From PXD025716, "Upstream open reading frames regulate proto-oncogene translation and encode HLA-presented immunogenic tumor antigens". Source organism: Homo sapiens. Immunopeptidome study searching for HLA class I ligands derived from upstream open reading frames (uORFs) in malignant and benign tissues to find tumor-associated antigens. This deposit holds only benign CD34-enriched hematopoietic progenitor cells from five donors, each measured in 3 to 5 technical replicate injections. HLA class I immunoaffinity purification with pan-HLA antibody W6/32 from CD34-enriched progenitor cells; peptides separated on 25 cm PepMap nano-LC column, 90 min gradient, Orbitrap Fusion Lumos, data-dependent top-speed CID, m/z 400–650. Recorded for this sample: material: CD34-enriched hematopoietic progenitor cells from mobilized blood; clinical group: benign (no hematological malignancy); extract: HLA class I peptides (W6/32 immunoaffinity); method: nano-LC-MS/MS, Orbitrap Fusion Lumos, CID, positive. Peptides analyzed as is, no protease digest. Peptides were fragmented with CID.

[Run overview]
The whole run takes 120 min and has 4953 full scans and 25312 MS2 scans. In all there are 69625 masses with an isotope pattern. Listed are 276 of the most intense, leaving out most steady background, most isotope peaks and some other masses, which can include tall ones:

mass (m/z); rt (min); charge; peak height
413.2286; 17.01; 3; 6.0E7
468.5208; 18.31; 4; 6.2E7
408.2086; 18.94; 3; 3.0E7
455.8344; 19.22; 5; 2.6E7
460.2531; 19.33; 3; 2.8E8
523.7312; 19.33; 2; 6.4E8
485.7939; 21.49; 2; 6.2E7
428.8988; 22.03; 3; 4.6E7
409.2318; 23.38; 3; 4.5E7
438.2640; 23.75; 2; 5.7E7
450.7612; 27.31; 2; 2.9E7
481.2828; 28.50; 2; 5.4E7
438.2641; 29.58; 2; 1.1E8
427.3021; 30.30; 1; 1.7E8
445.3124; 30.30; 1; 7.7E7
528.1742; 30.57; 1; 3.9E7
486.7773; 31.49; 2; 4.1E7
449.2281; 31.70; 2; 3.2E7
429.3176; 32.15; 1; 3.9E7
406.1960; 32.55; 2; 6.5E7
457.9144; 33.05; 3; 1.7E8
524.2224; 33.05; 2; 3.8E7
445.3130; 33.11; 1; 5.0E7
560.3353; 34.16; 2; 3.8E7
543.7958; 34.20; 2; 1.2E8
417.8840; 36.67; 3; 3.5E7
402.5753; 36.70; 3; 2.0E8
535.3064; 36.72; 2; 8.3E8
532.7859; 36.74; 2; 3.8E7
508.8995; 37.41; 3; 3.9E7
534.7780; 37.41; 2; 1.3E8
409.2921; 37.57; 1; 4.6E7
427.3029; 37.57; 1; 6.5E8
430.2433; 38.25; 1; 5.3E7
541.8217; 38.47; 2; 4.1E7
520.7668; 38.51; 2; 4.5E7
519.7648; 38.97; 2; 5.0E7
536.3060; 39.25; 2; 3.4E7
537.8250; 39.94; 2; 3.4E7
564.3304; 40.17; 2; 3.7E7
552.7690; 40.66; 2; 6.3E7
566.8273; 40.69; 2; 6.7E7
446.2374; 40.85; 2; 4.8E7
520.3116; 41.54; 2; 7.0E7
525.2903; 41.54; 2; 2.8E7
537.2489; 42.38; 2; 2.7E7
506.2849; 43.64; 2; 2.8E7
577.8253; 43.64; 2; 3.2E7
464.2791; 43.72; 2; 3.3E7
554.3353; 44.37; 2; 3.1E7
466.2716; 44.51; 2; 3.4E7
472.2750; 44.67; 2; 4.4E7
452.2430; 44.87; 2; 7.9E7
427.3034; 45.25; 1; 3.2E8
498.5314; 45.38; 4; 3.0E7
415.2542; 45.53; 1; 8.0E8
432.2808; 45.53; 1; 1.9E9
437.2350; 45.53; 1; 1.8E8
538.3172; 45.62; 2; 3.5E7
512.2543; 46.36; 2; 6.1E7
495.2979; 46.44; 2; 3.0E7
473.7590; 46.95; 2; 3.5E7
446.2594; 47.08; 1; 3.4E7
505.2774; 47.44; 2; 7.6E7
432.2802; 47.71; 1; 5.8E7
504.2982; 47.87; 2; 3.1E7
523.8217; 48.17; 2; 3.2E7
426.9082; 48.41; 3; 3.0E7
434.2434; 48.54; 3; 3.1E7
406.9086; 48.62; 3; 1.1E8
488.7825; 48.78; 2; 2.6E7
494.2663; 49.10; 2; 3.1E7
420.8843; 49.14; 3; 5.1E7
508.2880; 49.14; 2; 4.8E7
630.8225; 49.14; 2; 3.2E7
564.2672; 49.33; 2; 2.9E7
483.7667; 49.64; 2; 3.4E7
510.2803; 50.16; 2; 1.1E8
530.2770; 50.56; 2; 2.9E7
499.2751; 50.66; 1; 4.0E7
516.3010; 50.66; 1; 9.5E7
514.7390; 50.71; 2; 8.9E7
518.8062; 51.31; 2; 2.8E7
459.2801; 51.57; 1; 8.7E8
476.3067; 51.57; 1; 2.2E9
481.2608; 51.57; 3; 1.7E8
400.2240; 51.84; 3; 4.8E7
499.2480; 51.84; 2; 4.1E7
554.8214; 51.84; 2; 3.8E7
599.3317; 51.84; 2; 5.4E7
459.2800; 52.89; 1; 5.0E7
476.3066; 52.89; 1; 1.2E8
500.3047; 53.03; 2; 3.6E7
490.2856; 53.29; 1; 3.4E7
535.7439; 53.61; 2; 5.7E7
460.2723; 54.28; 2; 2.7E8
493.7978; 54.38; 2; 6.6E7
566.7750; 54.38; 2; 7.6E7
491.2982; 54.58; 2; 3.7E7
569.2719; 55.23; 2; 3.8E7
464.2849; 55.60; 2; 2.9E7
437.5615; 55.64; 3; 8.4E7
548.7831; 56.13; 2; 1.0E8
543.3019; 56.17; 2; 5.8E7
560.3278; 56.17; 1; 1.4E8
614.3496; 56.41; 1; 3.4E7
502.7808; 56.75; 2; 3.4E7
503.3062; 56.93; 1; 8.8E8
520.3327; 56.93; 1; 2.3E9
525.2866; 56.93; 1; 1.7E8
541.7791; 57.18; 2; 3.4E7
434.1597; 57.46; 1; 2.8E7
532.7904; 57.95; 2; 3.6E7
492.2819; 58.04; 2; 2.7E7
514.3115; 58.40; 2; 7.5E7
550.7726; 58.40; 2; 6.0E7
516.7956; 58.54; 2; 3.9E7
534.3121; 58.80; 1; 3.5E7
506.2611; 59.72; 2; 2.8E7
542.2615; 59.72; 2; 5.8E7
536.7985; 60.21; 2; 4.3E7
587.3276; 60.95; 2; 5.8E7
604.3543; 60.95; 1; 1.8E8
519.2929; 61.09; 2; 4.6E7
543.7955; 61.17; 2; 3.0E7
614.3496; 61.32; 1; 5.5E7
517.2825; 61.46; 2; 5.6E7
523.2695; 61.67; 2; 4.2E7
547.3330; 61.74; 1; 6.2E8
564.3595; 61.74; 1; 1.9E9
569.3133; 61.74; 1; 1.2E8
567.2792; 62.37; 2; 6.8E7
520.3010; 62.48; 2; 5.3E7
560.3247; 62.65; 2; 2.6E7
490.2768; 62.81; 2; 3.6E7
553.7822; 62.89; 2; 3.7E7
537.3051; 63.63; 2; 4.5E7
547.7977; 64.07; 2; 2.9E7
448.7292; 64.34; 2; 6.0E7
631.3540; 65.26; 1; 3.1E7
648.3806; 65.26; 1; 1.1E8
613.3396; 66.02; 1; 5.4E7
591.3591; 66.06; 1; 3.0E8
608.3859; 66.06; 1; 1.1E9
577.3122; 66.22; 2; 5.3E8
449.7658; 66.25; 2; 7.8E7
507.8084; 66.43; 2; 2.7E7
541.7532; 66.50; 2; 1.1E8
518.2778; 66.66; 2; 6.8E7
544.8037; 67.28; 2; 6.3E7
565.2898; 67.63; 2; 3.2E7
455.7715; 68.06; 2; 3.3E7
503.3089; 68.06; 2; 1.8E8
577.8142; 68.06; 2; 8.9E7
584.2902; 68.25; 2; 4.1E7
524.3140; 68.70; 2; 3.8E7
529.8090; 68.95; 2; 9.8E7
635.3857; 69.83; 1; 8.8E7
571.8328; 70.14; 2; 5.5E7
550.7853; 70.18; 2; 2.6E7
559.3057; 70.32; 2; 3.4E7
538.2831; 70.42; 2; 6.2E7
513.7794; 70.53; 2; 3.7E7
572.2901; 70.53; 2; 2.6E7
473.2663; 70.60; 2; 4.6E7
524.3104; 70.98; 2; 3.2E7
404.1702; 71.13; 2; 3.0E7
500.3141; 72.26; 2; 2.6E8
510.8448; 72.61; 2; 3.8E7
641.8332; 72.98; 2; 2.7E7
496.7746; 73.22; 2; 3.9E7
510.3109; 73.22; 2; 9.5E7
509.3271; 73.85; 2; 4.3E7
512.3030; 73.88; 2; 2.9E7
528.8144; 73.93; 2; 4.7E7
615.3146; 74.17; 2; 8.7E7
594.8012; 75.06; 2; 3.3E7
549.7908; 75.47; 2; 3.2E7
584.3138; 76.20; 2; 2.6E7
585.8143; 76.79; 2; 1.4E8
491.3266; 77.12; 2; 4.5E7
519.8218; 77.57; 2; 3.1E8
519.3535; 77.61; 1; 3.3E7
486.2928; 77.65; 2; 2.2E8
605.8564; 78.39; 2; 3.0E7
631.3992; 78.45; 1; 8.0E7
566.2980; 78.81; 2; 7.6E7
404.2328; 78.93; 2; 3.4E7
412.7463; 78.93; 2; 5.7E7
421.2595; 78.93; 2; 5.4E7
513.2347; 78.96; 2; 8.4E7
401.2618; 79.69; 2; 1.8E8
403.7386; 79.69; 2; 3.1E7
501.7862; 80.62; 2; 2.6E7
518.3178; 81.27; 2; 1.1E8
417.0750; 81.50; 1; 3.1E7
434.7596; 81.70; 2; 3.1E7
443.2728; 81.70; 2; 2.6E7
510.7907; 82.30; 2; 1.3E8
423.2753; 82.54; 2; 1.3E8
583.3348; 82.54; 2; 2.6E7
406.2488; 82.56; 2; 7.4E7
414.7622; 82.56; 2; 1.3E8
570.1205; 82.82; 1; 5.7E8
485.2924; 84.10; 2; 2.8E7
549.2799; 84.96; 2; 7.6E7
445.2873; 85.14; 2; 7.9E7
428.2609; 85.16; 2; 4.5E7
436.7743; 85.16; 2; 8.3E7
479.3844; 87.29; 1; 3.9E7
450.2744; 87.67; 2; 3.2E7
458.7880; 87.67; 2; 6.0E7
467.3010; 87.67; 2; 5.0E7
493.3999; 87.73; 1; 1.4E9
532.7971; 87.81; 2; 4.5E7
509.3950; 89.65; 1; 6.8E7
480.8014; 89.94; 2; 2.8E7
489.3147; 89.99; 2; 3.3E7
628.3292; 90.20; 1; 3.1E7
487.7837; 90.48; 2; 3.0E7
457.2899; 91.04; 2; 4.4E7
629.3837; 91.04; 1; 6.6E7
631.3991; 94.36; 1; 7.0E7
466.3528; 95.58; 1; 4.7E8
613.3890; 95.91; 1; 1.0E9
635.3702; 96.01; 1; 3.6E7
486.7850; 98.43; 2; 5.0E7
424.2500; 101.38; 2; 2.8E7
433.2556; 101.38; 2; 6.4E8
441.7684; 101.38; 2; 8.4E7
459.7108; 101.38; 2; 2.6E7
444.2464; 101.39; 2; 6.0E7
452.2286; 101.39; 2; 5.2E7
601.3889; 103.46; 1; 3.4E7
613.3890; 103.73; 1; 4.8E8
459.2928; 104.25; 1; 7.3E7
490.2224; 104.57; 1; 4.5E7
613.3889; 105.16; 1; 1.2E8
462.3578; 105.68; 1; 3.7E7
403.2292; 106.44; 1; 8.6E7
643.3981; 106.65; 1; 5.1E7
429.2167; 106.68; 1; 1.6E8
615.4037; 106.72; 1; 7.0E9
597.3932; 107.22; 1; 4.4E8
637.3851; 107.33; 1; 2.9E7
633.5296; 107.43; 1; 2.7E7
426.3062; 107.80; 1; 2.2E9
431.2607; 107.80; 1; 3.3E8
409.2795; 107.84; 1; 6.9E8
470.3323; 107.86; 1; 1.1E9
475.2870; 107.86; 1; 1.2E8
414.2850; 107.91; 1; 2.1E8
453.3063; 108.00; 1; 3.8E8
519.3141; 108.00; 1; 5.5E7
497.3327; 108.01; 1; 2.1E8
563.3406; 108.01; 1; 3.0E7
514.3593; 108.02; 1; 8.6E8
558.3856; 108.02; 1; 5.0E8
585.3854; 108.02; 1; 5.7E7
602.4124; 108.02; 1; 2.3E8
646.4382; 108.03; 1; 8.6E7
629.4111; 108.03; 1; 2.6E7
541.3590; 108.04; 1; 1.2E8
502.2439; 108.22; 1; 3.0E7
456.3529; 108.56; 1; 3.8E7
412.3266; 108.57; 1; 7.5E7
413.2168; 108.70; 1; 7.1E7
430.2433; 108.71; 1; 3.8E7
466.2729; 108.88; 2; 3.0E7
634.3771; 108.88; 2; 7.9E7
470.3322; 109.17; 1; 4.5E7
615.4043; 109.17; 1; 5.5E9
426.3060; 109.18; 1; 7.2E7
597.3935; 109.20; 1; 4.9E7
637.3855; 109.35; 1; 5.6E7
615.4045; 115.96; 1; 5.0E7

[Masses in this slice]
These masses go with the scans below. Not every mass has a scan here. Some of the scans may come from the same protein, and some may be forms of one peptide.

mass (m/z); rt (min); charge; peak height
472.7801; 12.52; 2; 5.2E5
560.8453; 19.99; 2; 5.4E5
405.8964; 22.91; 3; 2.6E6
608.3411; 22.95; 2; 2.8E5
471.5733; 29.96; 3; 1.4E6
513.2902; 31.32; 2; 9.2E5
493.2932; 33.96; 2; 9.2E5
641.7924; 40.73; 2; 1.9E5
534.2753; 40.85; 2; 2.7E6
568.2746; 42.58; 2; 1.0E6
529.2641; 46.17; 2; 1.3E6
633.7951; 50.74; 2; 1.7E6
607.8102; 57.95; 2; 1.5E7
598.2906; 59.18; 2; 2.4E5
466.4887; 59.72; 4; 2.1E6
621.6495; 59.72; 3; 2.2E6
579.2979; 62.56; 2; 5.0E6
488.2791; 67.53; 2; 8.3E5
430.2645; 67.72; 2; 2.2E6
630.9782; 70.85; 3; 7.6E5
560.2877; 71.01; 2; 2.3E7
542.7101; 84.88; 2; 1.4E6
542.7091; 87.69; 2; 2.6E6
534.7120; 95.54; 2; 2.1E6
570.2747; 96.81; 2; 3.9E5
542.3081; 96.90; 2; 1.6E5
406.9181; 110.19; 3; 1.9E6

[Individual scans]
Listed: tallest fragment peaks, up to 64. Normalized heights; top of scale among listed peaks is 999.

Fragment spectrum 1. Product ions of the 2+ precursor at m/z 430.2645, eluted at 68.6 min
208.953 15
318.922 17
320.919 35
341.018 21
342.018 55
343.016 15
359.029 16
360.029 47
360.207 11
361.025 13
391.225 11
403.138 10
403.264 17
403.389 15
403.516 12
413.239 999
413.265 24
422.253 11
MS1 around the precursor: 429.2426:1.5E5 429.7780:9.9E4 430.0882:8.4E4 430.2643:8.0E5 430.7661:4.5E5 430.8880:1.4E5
What it could be: no confident match

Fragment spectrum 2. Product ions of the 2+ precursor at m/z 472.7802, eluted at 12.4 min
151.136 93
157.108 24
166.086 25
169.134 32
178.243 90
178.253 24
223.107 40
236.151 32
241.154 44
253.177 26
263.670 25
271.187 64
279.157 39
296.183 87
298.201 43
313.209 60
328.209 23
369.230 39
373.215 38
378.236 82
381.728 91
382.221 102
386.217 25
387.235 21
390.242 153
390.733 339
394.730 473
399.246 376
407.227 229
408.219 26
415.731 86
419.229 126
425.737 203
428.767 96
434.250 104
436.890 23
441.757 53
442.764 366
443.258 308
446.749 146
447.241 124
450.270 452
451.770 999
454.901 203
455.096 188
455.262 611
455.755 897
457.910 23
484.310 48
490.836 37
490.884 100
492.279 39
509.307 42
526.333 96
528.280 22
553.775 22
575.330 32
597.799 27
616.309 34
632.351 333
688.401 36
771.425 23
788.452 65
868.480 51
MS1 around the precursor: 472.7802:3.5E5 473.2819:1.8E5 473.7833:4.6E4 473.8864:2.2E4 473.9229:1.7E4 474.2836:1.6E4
What it could be: {"RRGRPVGF": "99%"}
Source protein: Heterogeneous nuclear ribonucleoprotein K (HNRNPK, P61978)
Assignments: [(394.730, "y7(2+)"), (632.351, "y6"), (390.242, "b7(2+)"), (419.229, "y4"), (526.333, "b4"), (381.728, "b7-NH3(2+)"), (296.183, "b2-NH3"), (788.452, "y7"), (313.209, "b2"), (509.307, "b4-NH3"), (223.107, "y2"), (575.330, "y5"), (166.086, "y1"), (263.670, "b4(2+)"), (386.217, "y7-NH3(2+)"), (771.425, "y7-NH3")]

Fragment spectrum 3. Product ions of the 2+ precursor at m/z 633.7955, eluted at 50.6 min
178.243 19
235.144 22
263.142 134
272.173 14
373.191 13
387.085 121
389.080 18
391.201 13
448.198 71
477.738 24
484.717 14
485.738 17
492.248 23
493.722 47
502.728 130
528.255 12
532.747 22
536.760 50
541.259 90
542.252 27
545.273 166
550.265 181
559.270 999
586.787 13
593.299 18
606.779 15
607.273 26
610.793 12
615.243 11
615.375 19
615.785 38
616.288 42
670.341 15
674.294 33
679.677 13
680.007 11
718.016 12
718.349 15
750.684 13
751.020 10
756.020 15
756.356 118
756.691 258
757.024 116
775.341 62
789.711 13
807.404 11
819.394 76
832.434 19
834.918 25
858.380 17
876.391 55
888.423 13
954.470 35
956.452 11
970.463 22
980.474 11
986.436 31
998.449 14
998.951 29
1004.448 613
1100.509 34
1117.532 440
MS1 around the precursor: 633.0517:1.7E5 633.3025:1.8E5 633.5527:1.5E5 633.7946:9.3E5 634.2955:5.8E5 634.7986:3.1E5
What it could be: {"FYHPETTQLM": "99%"}
Source protein: RNA-binding protein FXR1 (FXR1, P51114)
Assignments: [(559.270, "b9(2+)"), (1004.448, "b8"), (1117.532, "b9"), (550.265, "b9-H2O(2+)"), (263.142, "y2"), (502.728, "b8(2+)"), (819.394, "y7"), (448.198, "b3"), (775.341, "b6"), (876.391, "b7"), (493.722, "b8-H2O(2+)"), (1100.509, "b9-NH3"), (674.294, "b5"), (986.436, "b8-H2O"), (492.248, "y4"), (593.299, "y5"), (858.380, "b7-H2O"), (670.341, "int. PETTQL"), (373.191, "y3-H2O"), (391.201, "y3"), (956.452, "y8")]

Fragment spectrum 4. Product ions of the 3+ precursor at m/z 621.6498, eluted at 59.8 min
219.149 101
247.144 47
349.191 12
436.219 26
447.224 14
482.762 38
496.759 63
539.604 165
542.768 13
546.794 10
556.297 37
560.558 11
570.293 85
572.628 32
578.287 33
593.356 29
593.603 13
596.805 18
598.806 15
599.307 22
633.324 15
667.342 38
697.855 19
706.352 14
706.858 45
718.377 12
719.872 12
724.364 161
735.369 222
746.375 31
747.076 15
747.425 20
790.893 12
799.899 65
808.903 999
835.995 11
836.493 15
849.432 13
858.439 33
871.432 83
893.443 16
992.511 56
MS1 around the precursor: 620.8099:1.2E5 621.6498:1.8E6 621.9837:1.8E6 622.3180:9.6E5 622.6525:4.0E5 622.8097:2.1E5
What it could be: {"FVFGFRTHFGGGKTTGF": "99%"}
Source protein: Small ribosomal subunit protein eS24 (RPS24, P62847)
Assignments: [(808.903, "y15(2+)"), (735.369, "y14(2+)"), (539.604, "y15(3+)"), (724.364, "y8"), (219.149, "a2"), (570.293, "b9(2+)"), (871.432, "y9"), (799.899, "y15-H2O(2+)"), (496.759, "b8(2+)"), (992.511, "b8"), (247.144, "b2"), (706.858, "y13(2+)"), (667.342, "y7"), (858.439, "y16(2+)"), (572.628, "y16(3+)"), (436.219, "y9(2+)"), (599.307, "b10(2+)+i"), (697.855, "y13-H2O(2+)"), (598.806, "b10(2+)"), (633.324, "y12(2+)"), (706.352, "y8-H2O"), (849.432, "b16(2+)"), (719.872, "b13(2+)")]

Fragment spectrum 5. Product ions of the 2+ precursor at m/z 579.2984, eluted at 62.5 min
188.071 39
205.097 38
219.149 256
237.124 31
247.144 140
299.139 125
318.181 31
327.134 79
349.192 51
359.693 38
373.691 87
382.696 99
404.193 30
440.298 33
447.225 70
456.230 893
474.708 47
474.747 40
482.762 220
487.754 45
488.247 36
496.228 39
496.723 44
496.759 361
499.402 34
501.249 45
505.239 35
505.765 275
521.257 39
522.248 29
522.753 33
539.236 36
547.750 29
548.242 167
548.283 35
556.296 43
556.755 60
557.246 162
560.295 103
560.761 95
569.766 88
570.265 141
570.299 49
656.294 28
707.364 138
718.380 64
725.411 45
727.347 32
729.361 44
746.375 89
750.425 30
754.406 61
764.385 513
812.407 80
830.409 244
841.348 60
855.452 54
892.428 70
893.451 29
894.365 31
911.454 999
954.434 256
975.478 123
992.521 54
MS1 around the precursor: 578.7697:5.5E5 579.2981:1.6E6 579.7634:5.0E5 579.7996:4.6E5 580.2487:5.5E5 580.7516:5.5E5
Against scan 4, this peptide measures about 705.35 Da lighter. Recurring here: scan 4's b2, b8 and b8(2+). Shifted by that mass, divided by the ion's charge: scan 4's y14(2+) to 382.696 (y6(2+) here), y15(2+) to 456.230 (y7(2+) here), y16(2+) to 505.765 (y8(2+) here).
What it could be: {"FVFGFRTHF": "99%"}
Source protein: Small ribosomal subunit protein eS24 (RPS24, P62847)
Assignments: [(911.454, "y7"), (456.230, "y7(2+)"), (764.385, "y6"), (496.759, "b8(2+)"), (505.765, "y8(2+)"), (219.149, "a2"), (247.144, "b2"), (707.364, "y5"), (975.478, "b8-NH3"), (560.295, "y4"), (382.696, "y6(2+)"), (746.375, "y6-H2O"), (373.691, "y6-H2O(2+)"), (447.225, "y7-H2O(2+)"), (754.406, "b6"), (855.452, "b7"), (992.521, "b8"), (570.299, "prec-H2O(2+)"), (487.754, "b8-H2O(2+)"), (205.097, "int. FG"), (488.247, "b8-NH3(2+)"), (404.193, "y3"), (893.451, "y7-H2O")]

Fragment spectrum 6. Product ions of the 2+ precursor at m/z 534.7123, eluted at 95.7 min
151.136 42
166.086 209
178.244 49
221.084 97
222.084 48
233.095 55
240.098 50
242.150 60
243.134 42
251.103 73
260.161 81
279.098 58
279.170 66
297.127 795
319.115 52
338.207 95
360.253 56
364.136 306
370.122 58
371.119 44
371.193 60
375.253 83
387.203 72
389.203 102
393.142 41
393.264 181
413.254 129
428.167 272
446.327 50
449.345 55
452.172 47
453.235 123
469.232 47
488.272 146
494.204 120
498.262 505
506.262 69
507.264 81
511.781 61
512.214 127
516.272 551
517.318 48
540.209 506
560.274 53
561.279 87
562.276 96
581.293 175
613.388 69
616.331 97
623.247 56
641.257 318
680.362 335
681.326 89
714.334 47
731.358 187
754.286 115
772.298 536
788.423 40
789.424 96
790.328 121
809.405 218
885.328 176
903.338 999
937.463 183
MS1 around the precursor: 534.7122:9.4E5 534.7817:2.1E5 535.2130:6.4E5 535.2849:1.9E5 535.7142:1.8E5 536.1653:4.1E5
What it could be: {"DYGGFTMMF": "99%"}
Source protein: Heterogeneous nuclear ribonucleoprotein K (HNRNPK, P61978)
Assignments: [(903.338, "b8"), (297.127, "y2"), (772.298, "b7"), (540.209, "b5"), (641.257, "b6"), (364.136, "int. TMM"), (428.167, "y3"), (166.086, "y1"), (885.328, "b8-H2O"), (512.214, "a5"), (790.328, "y7"), (754.286, "b7-H2O"), (251.103, "a2"), (279.098, "b2"), (623.247, "b6-H2O"), (233.095, "int. TM"), (393.142, "b4")]

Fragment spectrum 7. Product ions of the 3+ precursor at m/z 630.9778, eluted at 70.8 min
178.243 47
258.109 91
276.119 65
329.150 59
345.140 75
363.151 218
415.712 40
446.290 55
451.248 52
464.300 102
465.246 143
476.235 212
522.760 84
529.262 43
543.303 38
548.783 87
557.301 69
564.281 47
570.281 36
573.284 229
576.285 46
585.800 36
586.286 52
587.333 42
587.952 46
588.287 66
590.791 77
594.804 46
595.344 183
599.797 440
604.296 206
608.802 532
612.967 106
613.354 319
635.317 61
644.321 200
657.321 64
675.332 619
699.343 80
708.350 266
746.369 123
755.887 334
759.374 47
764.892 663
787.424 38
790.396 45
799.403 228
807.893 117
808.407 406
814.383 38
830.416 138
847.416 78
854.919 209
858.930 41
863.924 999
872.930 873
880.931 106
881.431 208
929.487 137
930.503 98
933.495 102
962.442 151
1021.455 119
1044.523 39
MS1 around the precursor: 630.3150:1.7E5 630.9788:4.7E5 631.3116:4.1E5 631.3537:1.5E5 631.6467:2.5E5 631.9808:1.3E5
What it could be: {"DLRSWTAVDTAAQISEQ": "99%"}
Source protein: HLA class I histocompatibility antigen, alpha chain E (HLA-E, P13747)
Assignments: [(863.924, "b16-H2O(2+)"), (872.930, "b16(2+)"), (764.892, "b14(2+)"), (675.332, "y6"), (608.802, "b11(2+)"), (599.797, "b11-H2O(2+)"), (808.407, "b15(2+)"), (755.887, "b14-H2O(2+)"), (708.350, "b13(2+)"), (573.284, "b10(2+)"), (799.403, "b15-H2O(2+)"), (363.151, "y3"), (476.235, "y4"), (604.296, "y5"), (644.321, "b12(2+)"), (962.442, "y9"), (465.246, "b8(2+)"), (830.416, "b7"), (929.487, "b8"), (746.369, "y7"), (258.109, "y2-H2O"), (522.760, "b9(2+)"), (699.343, "b13-H2O(2+)"), (847.416, "y8"), (345.140, "y3-H2O"), (276.119, "y2"), (657.321, "y6-H2O"), (635.317, "b12-H2O(2+)"), (586.286, "y5-H2O"), (759.374, "b6"), (564.281, "b10-H2O(2+)"), (415.712, "b7(2+)"), (543.303, "int. LRSW")]

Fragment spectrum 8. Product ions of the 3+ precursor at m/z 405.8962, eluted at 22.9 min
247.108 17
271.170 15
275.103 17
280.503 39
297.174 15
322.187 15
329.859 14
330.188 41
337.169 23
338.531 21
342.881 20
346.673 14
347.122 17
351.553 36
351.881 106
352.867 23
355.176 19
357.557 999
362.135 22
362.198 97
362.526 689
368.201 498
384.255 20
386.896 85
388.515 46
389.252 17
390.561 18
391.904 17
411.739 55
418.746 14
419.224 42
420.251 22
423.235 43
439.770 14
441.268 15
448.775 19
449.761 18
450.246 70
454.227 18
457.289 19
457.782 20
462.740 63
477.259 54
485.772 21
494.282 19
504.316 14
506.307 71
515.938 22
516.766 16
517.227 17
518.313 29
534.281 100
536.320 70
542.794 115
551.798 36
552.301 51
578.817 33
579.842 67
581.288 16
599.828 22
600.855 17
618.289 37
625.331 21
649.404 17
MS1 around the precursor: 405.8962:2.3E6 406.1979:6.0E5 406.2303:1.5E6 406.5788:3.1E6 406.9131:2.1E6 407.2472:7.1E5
What it could be: {"RRQRLEMNL": "90%"}
Source protein: Spectrin beta chain, non-erythrocytic 1 (SPTBN1, Q01082)
Assignments: [(542.794, "b8(2+)"), (534.281, "b8-NH3(2+)"), (411.739, "b6-NH3(2+)"), (477.259, "b7-NH3(2+)"), (420.251, "b6(2+)"), (485.772, "b7(2+)"), (441.268, "b3")]

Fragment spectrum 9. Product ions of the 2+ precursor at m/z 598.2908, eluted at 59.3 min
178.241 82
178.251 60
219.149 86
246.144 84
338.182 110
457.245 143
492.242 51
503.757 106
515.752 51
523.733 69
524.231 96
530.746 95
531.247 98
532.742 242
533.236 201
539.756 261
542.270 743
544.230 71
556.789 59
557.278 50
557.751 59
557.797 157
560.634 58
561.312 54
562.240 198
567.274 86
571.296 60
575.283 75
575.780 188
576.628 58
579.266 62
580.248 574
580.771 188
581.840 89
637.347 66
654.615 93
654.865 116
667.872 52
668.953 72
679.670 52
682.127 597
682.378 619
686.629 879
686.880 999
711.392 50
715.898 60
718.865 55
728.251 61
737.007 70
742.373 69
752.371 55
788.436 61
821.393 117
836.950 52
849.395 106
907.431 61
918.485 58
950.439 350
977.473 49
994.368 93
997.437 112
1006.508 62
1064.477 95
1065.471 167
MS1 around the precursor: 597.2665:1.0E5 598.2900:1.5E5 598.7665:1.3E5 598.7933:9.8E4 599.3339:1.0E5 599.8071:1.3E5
What it could be: {"IRWDSYENL": "90%"}
Source protein: Tensin-3 (TNS3, Q68CZ2)
Assignments: [(950.439, "b7"), (532.742, "b8(2+)"), (533.236, "y8-NH3(2+)"), (1065.471, "y8-NH3"), (821.393, "b6"), (524.231, "b8-NH3(2+)"), (1064.477, "b8"), (246.144, "y2"), (523.733, "b8-H2O(2+)"), (571.296, "b4")]

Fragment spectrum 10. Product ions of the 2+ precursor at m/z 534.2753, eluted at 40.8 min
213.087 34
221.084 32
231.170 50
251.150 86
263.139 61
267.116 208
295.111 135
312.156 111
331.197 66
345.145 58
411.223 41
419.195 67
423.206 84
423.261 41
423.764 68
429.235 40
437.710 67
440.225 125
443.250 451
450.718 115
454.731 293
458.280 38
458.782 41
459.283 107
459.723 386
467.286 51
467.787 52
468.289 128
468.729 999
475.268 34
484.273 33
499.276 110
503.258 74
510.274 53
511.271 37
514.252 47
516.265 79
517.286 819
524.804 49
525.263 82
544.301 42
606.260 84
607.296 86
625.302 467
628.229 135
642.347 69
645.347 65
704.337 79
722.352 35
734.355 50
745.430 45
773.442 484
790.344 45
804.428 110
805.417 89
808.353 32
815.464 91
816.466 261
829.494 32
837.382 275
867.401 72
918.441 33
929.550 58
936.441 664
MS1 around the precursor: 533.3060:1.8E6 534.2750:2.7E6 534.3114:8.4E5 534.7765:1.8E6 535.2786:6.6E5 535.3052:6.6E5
What it could be: {"MYKTTPDVI": "99%"}
Source protein: Small ribosomal subunit protein eS24 (RPS24, P62847)
Assignments: [(468.729, "b8(2+)"), (773.442, "y7"), (625.302, "b5"), (443.250, "y4"), (459.723, "b8-H2O(2+)"), (837.382, "b7"), (267.116, "a2"), (295.111, "b2"), (312.156, "int. PDV"), (607.296, "b5-H2O"), (423.206, "b3"), (419.195, "b7(2+)"), (331.197, "int. KTT"), (645.347, "y6"), (231.170, "y2"), (544.301, "y5"), (722.352, "b6"), (213.087, "int. PD"), (918.441, "b8-H2O")]

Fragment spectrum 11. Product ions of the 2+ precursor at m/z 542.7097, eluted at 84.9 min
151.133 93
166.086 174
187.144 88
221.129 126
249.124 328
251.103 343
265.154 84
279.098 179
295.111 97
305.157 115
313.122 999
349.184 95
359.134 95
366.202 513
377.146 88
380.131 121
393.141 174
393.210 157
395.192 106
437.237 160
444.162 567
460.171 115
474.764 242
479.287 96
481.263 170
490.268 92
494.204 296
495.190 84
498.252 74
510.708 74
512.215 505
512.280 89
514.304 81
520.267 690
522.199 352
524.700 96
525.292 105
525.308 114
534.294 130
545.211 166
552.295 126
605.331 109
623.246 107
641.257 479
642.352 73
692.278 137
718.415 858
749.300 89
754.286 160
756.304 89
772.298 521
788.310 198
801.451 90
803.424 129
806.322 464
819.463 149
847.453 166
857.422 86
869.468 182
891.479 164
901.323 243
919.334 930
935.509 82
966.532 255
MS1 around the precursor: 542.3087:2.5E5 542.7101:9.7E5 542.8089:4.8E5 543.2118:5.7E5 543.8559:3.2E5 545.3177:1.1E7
Against scan 6, the neutral mass is about 15.99 Da heavier. The peaks in common include that scan's b2, b4, b6, b7 and y1. Moved by the same mass: that scan's b8 to 919.334, y2 to 313.122, y3 to 444.162, y7 to 806.322.
What it could be: {"DYGGFTMM(ox)F": "99%"}
Source protein: Heterogeneous nuclear ribonucleoprotein K (HNRNPK, P61978)
Assignments: [(313.122, "y2"), (919.334, "b8"), (444.162, "y3"), (772.298, "b7"), (641.257, "b6"), (806.322, "y7"), (522.199, "b5-H2O"), (251.103, "a2"), (249.124, "y2-CH4SO"), (901.323, "b8-H2O"), (788.310, "y7-H2O"), (279.098, "b2"), (166.086, "y1"), (393.141, "b4"), (545.211, "y4"), (754.286, "b7-H2O"), (692.278, "y5"), (380.131, "int. TMM(ox)"), (623.246, "b6-H2O"), (295.111, "y2-H2O"), (749.300, "y6"), (510.708, "prec-CH4SO(2+)")]
Probable co-eluting peptide: ILSQYITFV (2+), giving y2 265.154, y3 366.202, y4 479.287, b5 605.331, y5 642.352, b6 718.415, b7 819.463, b8 966.532

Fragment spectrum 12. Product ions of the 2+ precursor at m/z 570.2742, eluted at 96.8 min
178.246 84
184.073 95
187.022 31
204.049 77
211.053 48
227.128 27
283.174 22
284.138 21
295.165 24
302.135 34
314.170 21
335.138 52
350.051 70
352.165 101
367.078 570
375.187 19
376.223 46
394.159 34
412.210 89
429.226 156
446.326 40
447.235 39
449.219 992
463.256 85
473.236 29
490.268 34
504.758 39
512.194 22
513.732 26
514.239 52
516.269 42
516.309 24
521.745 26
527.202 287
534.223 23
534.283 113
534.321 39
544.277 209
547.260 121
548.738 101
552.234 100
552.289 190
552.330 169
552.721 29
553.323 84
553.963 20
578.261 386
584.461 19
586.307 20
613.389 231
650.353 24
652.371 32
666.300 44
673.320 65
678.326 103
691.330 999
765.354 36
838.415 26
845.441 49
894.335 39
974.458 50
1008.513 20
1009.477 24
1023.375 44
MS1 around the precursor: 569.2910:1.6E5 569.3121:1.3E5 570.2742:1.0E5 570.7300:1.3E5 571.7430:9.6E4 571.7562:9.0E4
What it could be: {"AETFLEPWF": "99%"}
Source protein: THUMP domain-containing protein 1 (THUMPD1, Q9NXG2)
Assignments: [(691.330, "b6"), (449.219, "y3"), (578.261, "y4"), (544.277, "b5-H2O"), (352.165, "y2"), (673.320, "b6-H2O"), (974.458, "b8"), (302.135, "b3"), (838.415, "y6"), (284.138, "int. PW")]

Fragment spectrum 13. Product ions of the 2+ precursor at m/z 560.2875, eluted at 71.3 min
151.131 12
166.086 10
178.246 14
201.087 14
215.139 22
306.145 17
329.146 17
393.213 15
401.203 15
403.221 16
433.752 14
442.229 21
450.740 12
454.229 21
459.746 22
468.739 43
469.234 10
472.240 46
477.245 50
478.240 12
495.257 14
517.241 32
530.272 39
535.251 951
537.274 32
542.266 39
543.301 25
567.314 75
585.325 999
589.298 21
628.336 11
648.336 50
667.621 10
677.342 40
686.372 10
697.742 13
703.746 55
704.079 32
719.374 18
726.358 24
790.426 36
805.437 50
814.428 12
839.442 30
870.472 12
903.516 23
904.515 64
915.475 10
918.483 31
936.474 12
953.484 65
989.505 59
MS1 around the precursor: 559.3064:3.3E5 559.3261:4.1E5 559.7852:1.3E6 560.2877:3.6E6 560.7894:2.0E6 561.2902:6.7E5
What it could be: {"SEALALTQTW": "99%"}
Source protein: HLA class I histocompatibility antigen, alpha chain E (HLA-E, P13747)
Assignments: [(585.325, "b6"), (535.251, "y4"), (567.314, "b6-H2O"), (648.336, "y5"), (472.240, "b5"), (517.241, "y4-H2O"), (215.139, "int. LT"), (454.229, "b5-H2O"), (719.374, "y6"), (306.145, "y2"), (401.203, "b4"), (201.087, "int. EA"), (814.428, "b8"), (686.372, "b7"), (915.475, "b9")]

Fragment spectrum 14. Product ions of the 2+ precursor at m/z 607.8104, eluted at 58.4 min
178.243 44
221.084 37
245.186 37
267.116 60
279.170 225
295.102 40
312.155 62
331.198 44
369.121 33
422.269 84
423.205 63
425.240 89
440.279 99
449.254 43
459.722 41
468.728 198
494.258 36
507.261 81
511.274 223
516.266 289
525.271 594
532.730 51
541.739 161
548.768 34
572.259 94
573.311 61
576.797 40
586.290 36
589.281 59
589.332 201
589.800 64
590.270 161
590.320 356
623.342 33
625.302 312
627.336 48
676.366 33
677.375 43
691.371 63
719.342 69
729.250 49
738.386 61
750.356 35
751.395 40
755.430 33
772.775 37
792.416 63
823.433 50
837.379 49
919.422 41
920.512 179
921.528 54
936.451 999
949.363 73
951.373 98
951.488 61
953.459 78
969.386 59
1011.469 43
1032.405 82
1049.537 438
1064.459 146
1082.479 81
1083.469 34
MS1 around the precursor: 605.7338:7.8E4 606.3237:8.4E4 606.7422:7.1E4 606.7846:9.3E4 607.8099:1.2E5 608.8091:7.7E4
Compared with scan 10, the neutral mass is about 147.07 Da heavier. Recurring here: scan 10's b3, b5, b7 and b8(2+). Moved by the same mass: that scan's y4 to 590.320 (y5 here), y5 to 691.371 (y6 here), y6 to 792.416 (y7 here), y7 to 920.512 (y8 here).
What it could be: {"MYKTTPDVIF": "99%"}
Source protein: Small ribosomal subunit protein eS24 (RPS24, P62847)
Assignments: [(936.451, "b8"), (525.271, "b9(2+)"), (1049.537, "b9"), (590.320, "y5"), (625.302, "b5"), (516.266, "b9-H2O(2+)"), (279.170, "y2"), (468.728, "b8(2+)"), (920.512, "y8"), (425.240, "int. PDVI"), (691.371, "y6"), (792.416, "y7"), (423.205, "b3"), (312.155, "int. PDV"), (267.116, "a2"), (837.379, "b7"), (331.198, "int. KTT"), (919.422, "b8-NH3"), (459.722, "b8-H2O(2+)")]

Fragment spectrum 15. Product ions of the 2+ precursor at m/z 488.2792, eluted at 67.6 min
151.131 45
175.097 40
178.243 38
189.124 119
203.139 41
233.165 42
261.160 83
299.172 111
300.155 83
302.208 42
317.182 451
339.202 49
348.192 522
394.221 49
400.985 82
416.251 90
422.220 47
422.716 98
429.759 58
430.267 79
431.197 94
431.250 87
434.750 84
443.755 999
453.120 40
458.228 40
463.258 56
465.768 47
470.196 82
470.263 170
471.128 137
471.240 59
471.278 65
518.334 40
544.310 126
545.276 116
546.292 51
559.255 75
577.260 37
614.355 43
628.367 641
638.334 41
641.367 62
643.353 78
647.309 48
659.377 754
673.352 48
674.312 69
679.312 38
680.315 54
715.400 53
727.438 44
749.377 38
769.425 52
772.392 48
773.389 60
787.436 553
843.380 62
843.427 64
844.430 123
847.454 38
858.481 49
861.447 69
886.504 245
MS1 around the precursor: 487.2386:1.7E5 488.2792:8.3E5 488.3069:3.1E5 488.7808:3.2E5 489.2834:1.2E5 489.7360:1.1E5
What it could be: {"FLSPTLQVA": "99%"}
Source protein: Bcl-2-like protein 15 (BCL2L15, Q5TBC7)
Assignments: [(659.377, "b6"), (628.367, "y6"), (787.436, "b7"), (348.192, "b3"), (317.182, "y3"), (886.504, "b8"), (189.124, "y2"), (299.172, "y3-H2O"), (261.160, "b2"), (300.155, "y3-NH3"), (430.267, "y4"), (641.367, "b6-H2O"), (715.400, "y7"), (769.425, "b7-H2O"), (546.292, "b5"), (233.165, "a2")]

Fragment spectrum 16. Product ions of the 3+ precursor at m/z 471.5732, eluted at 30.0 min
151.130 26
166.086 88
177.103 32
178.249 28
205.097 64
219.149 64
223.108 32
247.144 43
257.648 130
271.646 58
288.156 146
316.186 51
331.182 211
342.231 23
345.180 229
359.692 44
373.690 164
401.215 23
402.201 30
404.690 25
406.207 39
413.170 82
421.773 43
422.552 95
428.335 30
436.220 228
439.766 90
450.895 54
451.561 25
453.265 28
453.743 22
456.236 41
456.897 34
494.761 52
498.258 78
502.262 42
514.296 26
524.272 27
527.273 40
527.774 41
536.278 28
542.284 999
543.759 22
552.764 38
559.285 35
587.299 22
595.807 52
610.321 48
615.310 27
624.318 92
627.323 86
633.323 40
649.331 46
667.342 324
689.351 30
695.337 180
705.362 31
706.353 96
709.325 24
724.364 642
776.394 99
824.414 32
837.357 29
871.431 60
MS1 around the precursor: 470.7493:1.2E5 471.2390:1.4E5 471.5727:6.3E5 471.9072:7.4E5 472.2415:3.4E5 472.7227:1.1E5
Compared with scan 4, the neutral mass is about 450.23 Da lighter. The peaks in common include that scan's y7, y8, y9, y9(2+) and y12(2+). Moved by the same mass, divided by the ion's charge: that scan's b8 to 542.284 (b4 here), b8(2+) to 271.646 (b4(2+) here), b9(2+) to 345.180 (b5(2+) here), b10(2+) to 373.690 (b6(2+) here), b13(2+) to 494.761 (b9(2+) here).
What it could be: {"FRTHFGGGKTTGF": "95%"}
Source protein: Small ribosomal subunit protein eS24 (RPS24, P62847)
Assignments: [(542.284, "b4"), (724.364, "y8"), (667.342, "y7"), (345.180, "b5(2+)"), (436.220, "y9(2+)"), (373.690, "b6(2+)"), (706.353, "y8-H2O"), (422.552, "y12(3+)"), (624.318, "b12(2+)"), (166.086, "y1"), (205.097, "y2-H2O"), (871.431, "y9"), (271.646, "b4(2+)"), (595.807, "b11(2+)"), (494.761, "b9(2+)"), (610.321, "y6"), (649.331, "y7-H2O"), (633.323, "y12(2+)"), (223.108, "y2"), (402.201, "b7(2+)"), (689.351, "b5"), (615.310, "b12-H2O(2+)"), (524.272, "b4-H2O"), (587.299, "b11-NH3(2+)")]

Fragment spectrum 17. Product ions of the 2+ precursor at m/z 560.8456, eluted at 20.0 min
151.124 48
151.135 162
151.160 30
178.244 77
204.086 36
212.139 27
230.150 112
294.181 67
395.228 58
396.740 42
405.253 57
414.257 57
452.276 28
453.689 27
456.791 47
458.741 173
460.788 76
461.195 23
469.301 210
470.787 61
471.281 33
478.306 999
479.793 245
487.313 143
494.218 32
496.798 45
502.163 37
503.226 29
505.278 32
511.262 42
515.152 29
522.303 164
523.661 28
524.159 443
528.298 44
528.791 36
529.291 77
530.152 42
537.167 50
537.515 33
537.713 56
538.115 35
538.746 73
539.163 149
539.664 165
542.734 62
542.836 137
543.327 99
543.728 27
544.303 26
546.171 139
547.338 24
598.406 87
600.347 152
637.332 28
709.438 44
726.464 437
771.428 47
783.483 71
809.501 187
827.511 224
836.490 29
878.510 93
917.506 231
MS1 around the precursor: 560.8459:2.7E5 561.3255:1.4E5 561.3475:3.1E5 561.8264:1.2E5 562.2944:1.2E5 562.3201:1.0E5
What it could be: {"KRLTVQTKF": "99%"}
Source protein: Spectrin beta chain, non-erythrocytic 1 (SPTBN1, Q01082)
Assignments: [(478.306, "b8(2+)"), (726.464, "b6"), (827.511, "b7"), (469.301, "b8-H2O(2+)"), (809.501, "b7-H2O"), (598.406, "b5"), (294.181, "y2"), (395.228, "y3"), (414.257, "b7(2+)"), (405.253, "b7-H2O(2+)"), (496.798, "y8(2+)"), (709.438, "b6-NH3"), (505.278, "y4-H2O"), (836.490, "y7")]

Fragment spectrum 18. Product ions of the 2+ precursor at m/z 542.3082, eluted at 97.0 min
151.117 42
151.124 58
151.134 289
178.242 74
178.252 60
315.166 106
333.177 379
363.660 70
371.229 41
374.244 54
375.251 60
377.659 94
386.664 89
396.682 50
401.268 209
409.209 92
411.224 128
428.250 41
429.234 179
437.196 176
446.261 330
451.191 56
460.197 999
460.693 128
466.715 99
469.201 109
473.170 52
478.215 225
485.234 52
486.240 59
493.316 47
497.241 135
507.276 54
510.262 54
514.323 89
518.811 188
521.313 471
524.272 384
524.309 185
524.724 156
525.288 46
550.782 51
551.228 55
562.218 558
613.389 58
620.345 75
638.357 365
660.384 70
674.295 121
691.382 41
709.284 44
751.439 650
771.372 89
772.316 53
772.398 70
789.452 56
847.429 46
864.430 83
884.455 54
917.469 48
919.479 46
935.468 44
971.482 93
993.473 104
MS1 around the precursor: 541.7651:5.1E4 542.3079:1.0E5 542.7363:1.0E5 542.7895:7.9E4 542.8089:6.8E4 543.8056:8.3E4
What it could be: {"YLFTIINSL": "90%"}
Source protein: Adhesion G protein-coupled receptor E1 (ADGRE1, Q14246) (or a close relative)
Assignments: [(751.439, "b6"), (333.177, "y3"), (638.357, "b5"), (446.261, "y4"), (429.234, "y4-NH3"), (315.166, "y3-H2O"), (620.345, "b5-H2O"), (789.452, "y7-H2O"), (428.250, "y4-H2O")]
Probable co-eluting peptide: FLLFPDMEA (2+), giving b3 374.244, b4 521.313, y5 562.218, y6 709.284, b7 864.430, b8 993.473

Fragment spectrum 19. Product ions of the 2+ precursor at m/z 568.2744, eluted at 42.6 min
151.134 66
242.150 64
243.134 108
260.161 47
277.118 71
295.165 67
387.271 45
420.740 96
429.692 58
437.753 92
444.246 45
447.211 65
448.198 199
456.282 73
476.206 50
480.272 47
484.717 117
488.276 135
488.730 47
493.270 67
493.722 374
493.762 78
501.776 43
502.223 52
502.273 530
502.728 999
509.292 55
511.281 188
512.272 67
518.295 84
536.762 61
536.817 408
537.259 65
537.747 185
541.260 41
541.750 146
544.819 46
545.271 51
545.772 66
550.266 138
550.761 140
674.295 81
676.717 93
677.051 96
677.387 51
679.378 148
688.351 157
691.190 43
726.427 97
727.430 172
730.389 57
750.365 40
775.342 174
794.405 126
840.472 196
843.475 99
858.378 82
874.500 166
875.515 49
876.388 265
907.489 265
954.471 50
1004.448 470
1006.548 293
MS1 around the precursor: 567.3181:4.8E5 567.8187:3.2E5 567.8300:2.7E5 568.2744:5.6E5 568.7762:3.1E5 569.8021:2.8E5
Compared with scan 3, the neutral mass is about 131.04 Da lighter. Shared peaks include scan 3's b3, b5, b6, b7, b8 and b8(2+). Moved by the same mass: scan 3's y3 to 260.161 (y2 here), y7 to 688.351 (y6 here).
What it could be: {"FYHPETTQL": "99%"}
Source protein: RNA-binding protein FXR1 (FXR1, P51114)
Assignments: [(502.728, "b8(2+)"), (1004.448, "b8"), (493.722, "b8-H2O(2+)"), (876.388, "b7"), (448.198, "b3"), (775.342, "b6"), (688.351, "y6"), (243.134, "y2-NH3"), (858.378, "b7-H2O"), (674.295, "b5"), (242.150, "y2-H2O"), (429.692, "b7-H2O(2+)"), (260.161, "y2"), (444.246, "y4-H2O")]

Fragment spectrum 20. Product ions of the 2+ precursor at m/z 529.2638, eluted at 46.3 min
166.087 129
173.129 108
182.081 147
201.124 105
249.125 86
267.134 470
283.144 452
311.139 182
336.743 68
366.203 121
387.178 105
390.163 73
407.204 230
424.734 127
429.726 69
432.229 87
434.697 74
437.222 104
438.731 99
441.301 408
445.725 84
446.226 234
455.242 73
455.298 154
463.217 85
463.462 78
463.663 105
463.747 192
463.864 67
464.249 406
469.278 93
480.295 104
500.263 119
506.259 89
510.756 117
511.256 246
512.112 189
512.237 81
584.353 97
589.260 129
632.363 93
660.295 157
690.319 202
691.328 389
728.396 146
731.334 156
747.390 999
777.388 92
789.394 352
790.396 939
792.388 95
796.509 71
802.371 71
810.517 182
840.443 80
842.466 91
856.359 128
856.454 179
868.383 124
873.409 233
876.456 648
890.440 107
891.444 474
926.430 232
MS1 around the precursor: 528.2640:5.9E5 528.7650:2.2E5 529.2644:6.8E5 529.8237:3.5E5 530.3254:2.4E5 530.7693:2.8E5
What it could be: {"FYDDKVSAL": "65%", "something unlisted": "35%"}
Source protein: Tensin-3 (TNS3, Q68CZ2), if the peptide is right
Assignments: [(747.390, "y7"), (283.144, "a2"), (926.430, "b8"), (311.139, "b2"), (632.363, "y6")]

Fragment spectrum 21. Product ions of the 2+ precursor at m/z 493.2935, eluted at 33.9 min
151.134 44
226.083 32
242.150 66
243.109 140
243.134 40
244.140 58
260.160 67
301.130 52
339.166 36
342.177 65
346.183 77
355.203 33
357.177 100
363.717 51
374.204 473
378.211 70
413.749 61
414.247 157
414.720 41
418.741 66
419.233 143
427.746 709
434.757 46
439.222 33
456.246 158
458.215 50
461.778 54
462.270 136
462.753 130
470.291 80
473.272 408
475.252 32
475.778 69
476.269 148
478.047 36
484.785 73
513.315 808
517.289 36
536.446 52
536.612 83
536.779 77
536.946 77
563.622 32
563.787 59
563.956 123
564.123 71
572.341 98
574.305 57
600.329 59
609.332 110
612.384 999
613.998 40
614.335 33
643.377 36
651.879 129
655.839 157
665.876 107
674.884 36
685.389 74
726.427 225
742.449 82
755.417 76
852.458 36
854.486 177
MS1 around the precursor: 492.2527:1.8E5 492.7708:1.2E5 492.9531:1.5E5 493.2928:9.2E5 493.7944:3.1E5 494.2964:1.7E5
What it could be: {"SRVAVVNQI": "99%"}
Source protein: Spectrin beta chain, non-erythrocytic 1 (SPTBN1, Q01082)
Assignments: [(612.384, "b6"), (513.315, "b5"), (427.746, "b8(2+)"), (374.204, "y3"), (473.272, "y4"), (726.427, "b7"), (854.486, "b8"), (456.246, "y4-NH3"), (414.247, "b4"), (419.233, "b8-NH3(2+)"), (243.109, "int. NQ"), (357.177, "y3-NH3"), (572.341, "y5"), (742.449, "y7"), (484.785, "prec-NH3(2+)"), (260.160, "y2"), (242.150, "y2-H2O"), (418.741, "b8-H2O(2+)"), (342.177, "int. VNQ"), (244.140, "b2"), (363.717, "b7(2+)"), (243.134, "y2-NH3"), (643.377, "y6"), (355.203, "b7-NH3(2+)")]

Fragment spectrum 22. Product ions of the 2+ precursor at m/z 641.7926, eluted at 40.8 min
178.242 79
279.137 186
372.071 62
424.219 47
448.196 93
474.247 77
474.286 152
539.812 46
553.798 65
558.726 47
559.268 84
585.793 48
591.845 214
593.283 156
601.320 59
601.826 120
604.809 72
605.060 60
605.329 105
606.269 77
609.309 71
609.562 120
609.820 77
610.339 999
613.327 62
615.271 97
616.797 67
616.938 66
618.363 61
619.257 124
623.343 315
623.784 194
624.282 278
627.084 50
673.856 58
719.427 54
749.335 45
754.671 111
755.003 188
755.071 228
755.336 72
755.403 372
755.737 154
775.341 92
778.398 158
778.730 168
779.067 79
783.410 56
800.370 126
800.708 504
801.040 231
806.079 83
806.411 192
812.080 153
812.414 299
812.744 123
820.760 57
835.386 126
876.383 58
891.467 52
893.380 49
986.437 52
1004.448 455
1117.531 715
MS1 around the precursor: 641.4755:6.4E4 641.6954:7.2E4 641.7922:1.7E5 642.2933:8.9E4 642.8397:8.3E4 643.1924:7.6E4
Relative to scan 3, this peptide measures about 15.99 Da heavier. The peaks in common include that scan's b3, b6, b7, b8, b9 and b9(2+). Moved by the same mass: scan 3's y2 to 279.137, y7 to 835.386.
What it could be: {"FYHPETTQLM(ox)": "99%"}
Source protein: RNA-binding protein FXR1 (FXR1, P51114)
Assignments: [(1117.531, "b9"), (1004.448, "b8"), (279.137, "y2"), (835.386, "y7"), (448.196, "b3"), (775.341, "b6"), (559.268, "b9(2+)"), (876.383, "b7"), (986.437, "b8-H2O")]

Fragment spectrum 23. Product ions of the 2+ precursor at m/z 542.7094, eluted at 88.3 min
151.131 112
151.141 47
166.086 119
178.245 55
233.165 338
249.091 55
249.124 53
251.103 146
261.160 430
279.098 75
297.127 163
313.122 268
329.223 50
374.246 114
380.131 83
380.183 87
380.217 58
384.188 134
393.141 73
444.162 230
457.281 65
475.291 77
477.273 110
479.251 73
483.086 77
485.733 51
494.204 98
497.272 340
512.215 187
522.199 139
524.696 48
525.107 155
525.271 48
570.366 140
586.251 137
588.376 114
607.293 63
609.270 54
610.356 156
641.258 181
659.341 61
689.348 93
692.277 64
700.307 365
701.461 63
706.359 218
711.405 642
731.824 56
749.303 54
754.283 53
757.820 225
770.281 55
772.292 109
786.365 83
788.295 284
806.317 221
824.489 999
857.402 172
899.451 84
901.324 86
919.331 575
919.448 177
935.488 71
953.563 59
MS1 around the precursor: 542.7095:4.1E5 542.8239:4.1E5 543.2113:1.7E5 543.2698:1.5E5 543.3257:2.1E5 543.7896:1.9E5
Same precursor as scan 11, but 3 min later. A modification may sit on another residue here, which would move the fragments between the two sites. The peaks in common include that scan's b4, b6, b8, y1, y3, y5, y6 and y7.
What it could be: {"DYGGFTM(ox)MF": "70%", "DYGGFTMM(ox)F": "25%"}
The site of the modification is ambiguous.
Source protein: Heterogeneous nuclear ribonucleoprotein K (HNRNPK, P61978)
Assignments, assuming the first: [(919.331, "b8"), (788.295, "b7"), (444.162, "y3"), (806.317, "y7"), (641.258, "b6"), (297.127, "y2"), (251.103, "a2"), (522.199, "b5-H2O"), (166.086, "y1"), (901.324, "b8-H2O"), (380.131, "int. TM(ox)M"), (279.098, "b2"), (393.141, "b4"), (692.277, "y5"), (770.281, "b7-H2O"), (749.303, "y6")]
Probable co-eluting peptide: FLITILDHL (2+), giving b2 261.160, b3 374.246, y3 384.188, b4 475.291, y4 497.272, b5 588.376, y5 610.356, b6 701.461, y6 711.405, y7 824.489

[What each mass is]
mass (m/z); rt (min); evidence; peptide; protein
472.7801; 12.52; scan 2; RRGRPVGF; HNRNPK
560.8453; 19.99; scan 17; KRLTVQTKF; SPTBN1
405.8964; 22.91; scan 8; RRQRLEMNL; SPTBN1
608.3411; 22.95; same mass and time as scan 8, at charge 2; RRQRLEMNL; SPTBN1
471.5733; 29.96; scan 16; FRTHFGGGKTTGF; RPS24
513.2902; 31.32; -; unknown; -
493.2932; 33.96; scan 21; SRVAVVNQI; SPTBN1
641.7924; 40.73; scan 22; FYHPETTQLM(ox); FXR1
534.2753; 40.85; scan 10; MYKTTPDVI; RPS24
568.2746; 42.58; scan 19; FYHPETTQL; FXR1
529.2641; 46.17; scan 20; FYDDKVSAL (uncertain); TNS3, if the peptide is right
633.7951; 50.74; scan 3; FYHPETTQLM; FXR1
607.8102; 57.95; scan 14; MYKTTPDVIF; RPS24
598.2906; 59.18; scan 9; IRWDSYENL; TNS3
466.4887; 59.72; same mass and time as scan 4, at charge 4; FVFGFRTHFGGGKTTGF; RPS24
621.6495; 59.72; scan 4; FVFGFRTHFGGGKTTGF; RPS24
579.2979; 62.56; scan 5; FVFGFRTHF; RPS24
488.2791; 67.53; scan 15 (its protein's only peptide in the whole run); FLSPTLQVA; BCL2L15 (rests on one peptide)
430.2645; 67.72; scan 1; unknown; -
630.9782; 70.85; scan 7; DLRSWTAVDTAAQISEQ; HLA-E
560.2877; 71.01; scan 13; SEALALTQTW; HLA-E
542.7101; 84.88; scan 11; DYGGFTMM(ox)F; HNRNPK
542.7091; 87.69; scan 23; DYGGFTM(ox)MF (site uncertain); HNRNPK
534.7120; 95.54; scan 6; DYGGFTMMF; HNRNPK
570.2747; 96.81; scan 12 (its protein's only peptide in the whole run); AETFLEPWF; THUMPD1 (rests on one peptide)
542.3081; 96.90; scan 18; YLFTIINSL; ADGRE1 (or a close relative)
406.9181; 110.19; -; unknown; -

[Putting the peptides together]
- Scans 2, 6, 11 and 23: 2 peptides of Heterogeneous nuclear ribonucleoprotein K (HNRNPK, P61978). These scans cover residues 235-243 and 246-253 of its 463 residues.
- Scans 3, 19 and 22: 2 peptides of RNA-binding protein FXR1 (FXR1, P51114). These scans cover residues 160-169 of its 621 residues.
- Scans 4, 5, 10, 14 and 16: 5 peptides of Small ribosomal subunit protein eS24 (RPS24, P62847). These scans cover residues 47-72 of its 133 residues.
- Scans 7 and 13: 2 peptides of HLA class I histocompatibility antigen, alpha chain E (HLA-E, P13747). These scans cover residues 11-20 and 150-166 of its 358 residues.
- Scans 8, 17 and 21: 3 peptides of Spectrin beta chain, non-erythrocytic 1 (SPTBN1, Q01082). These scans cover residues 520-528, 903-911 and 1459-1467 of its 2364 residues.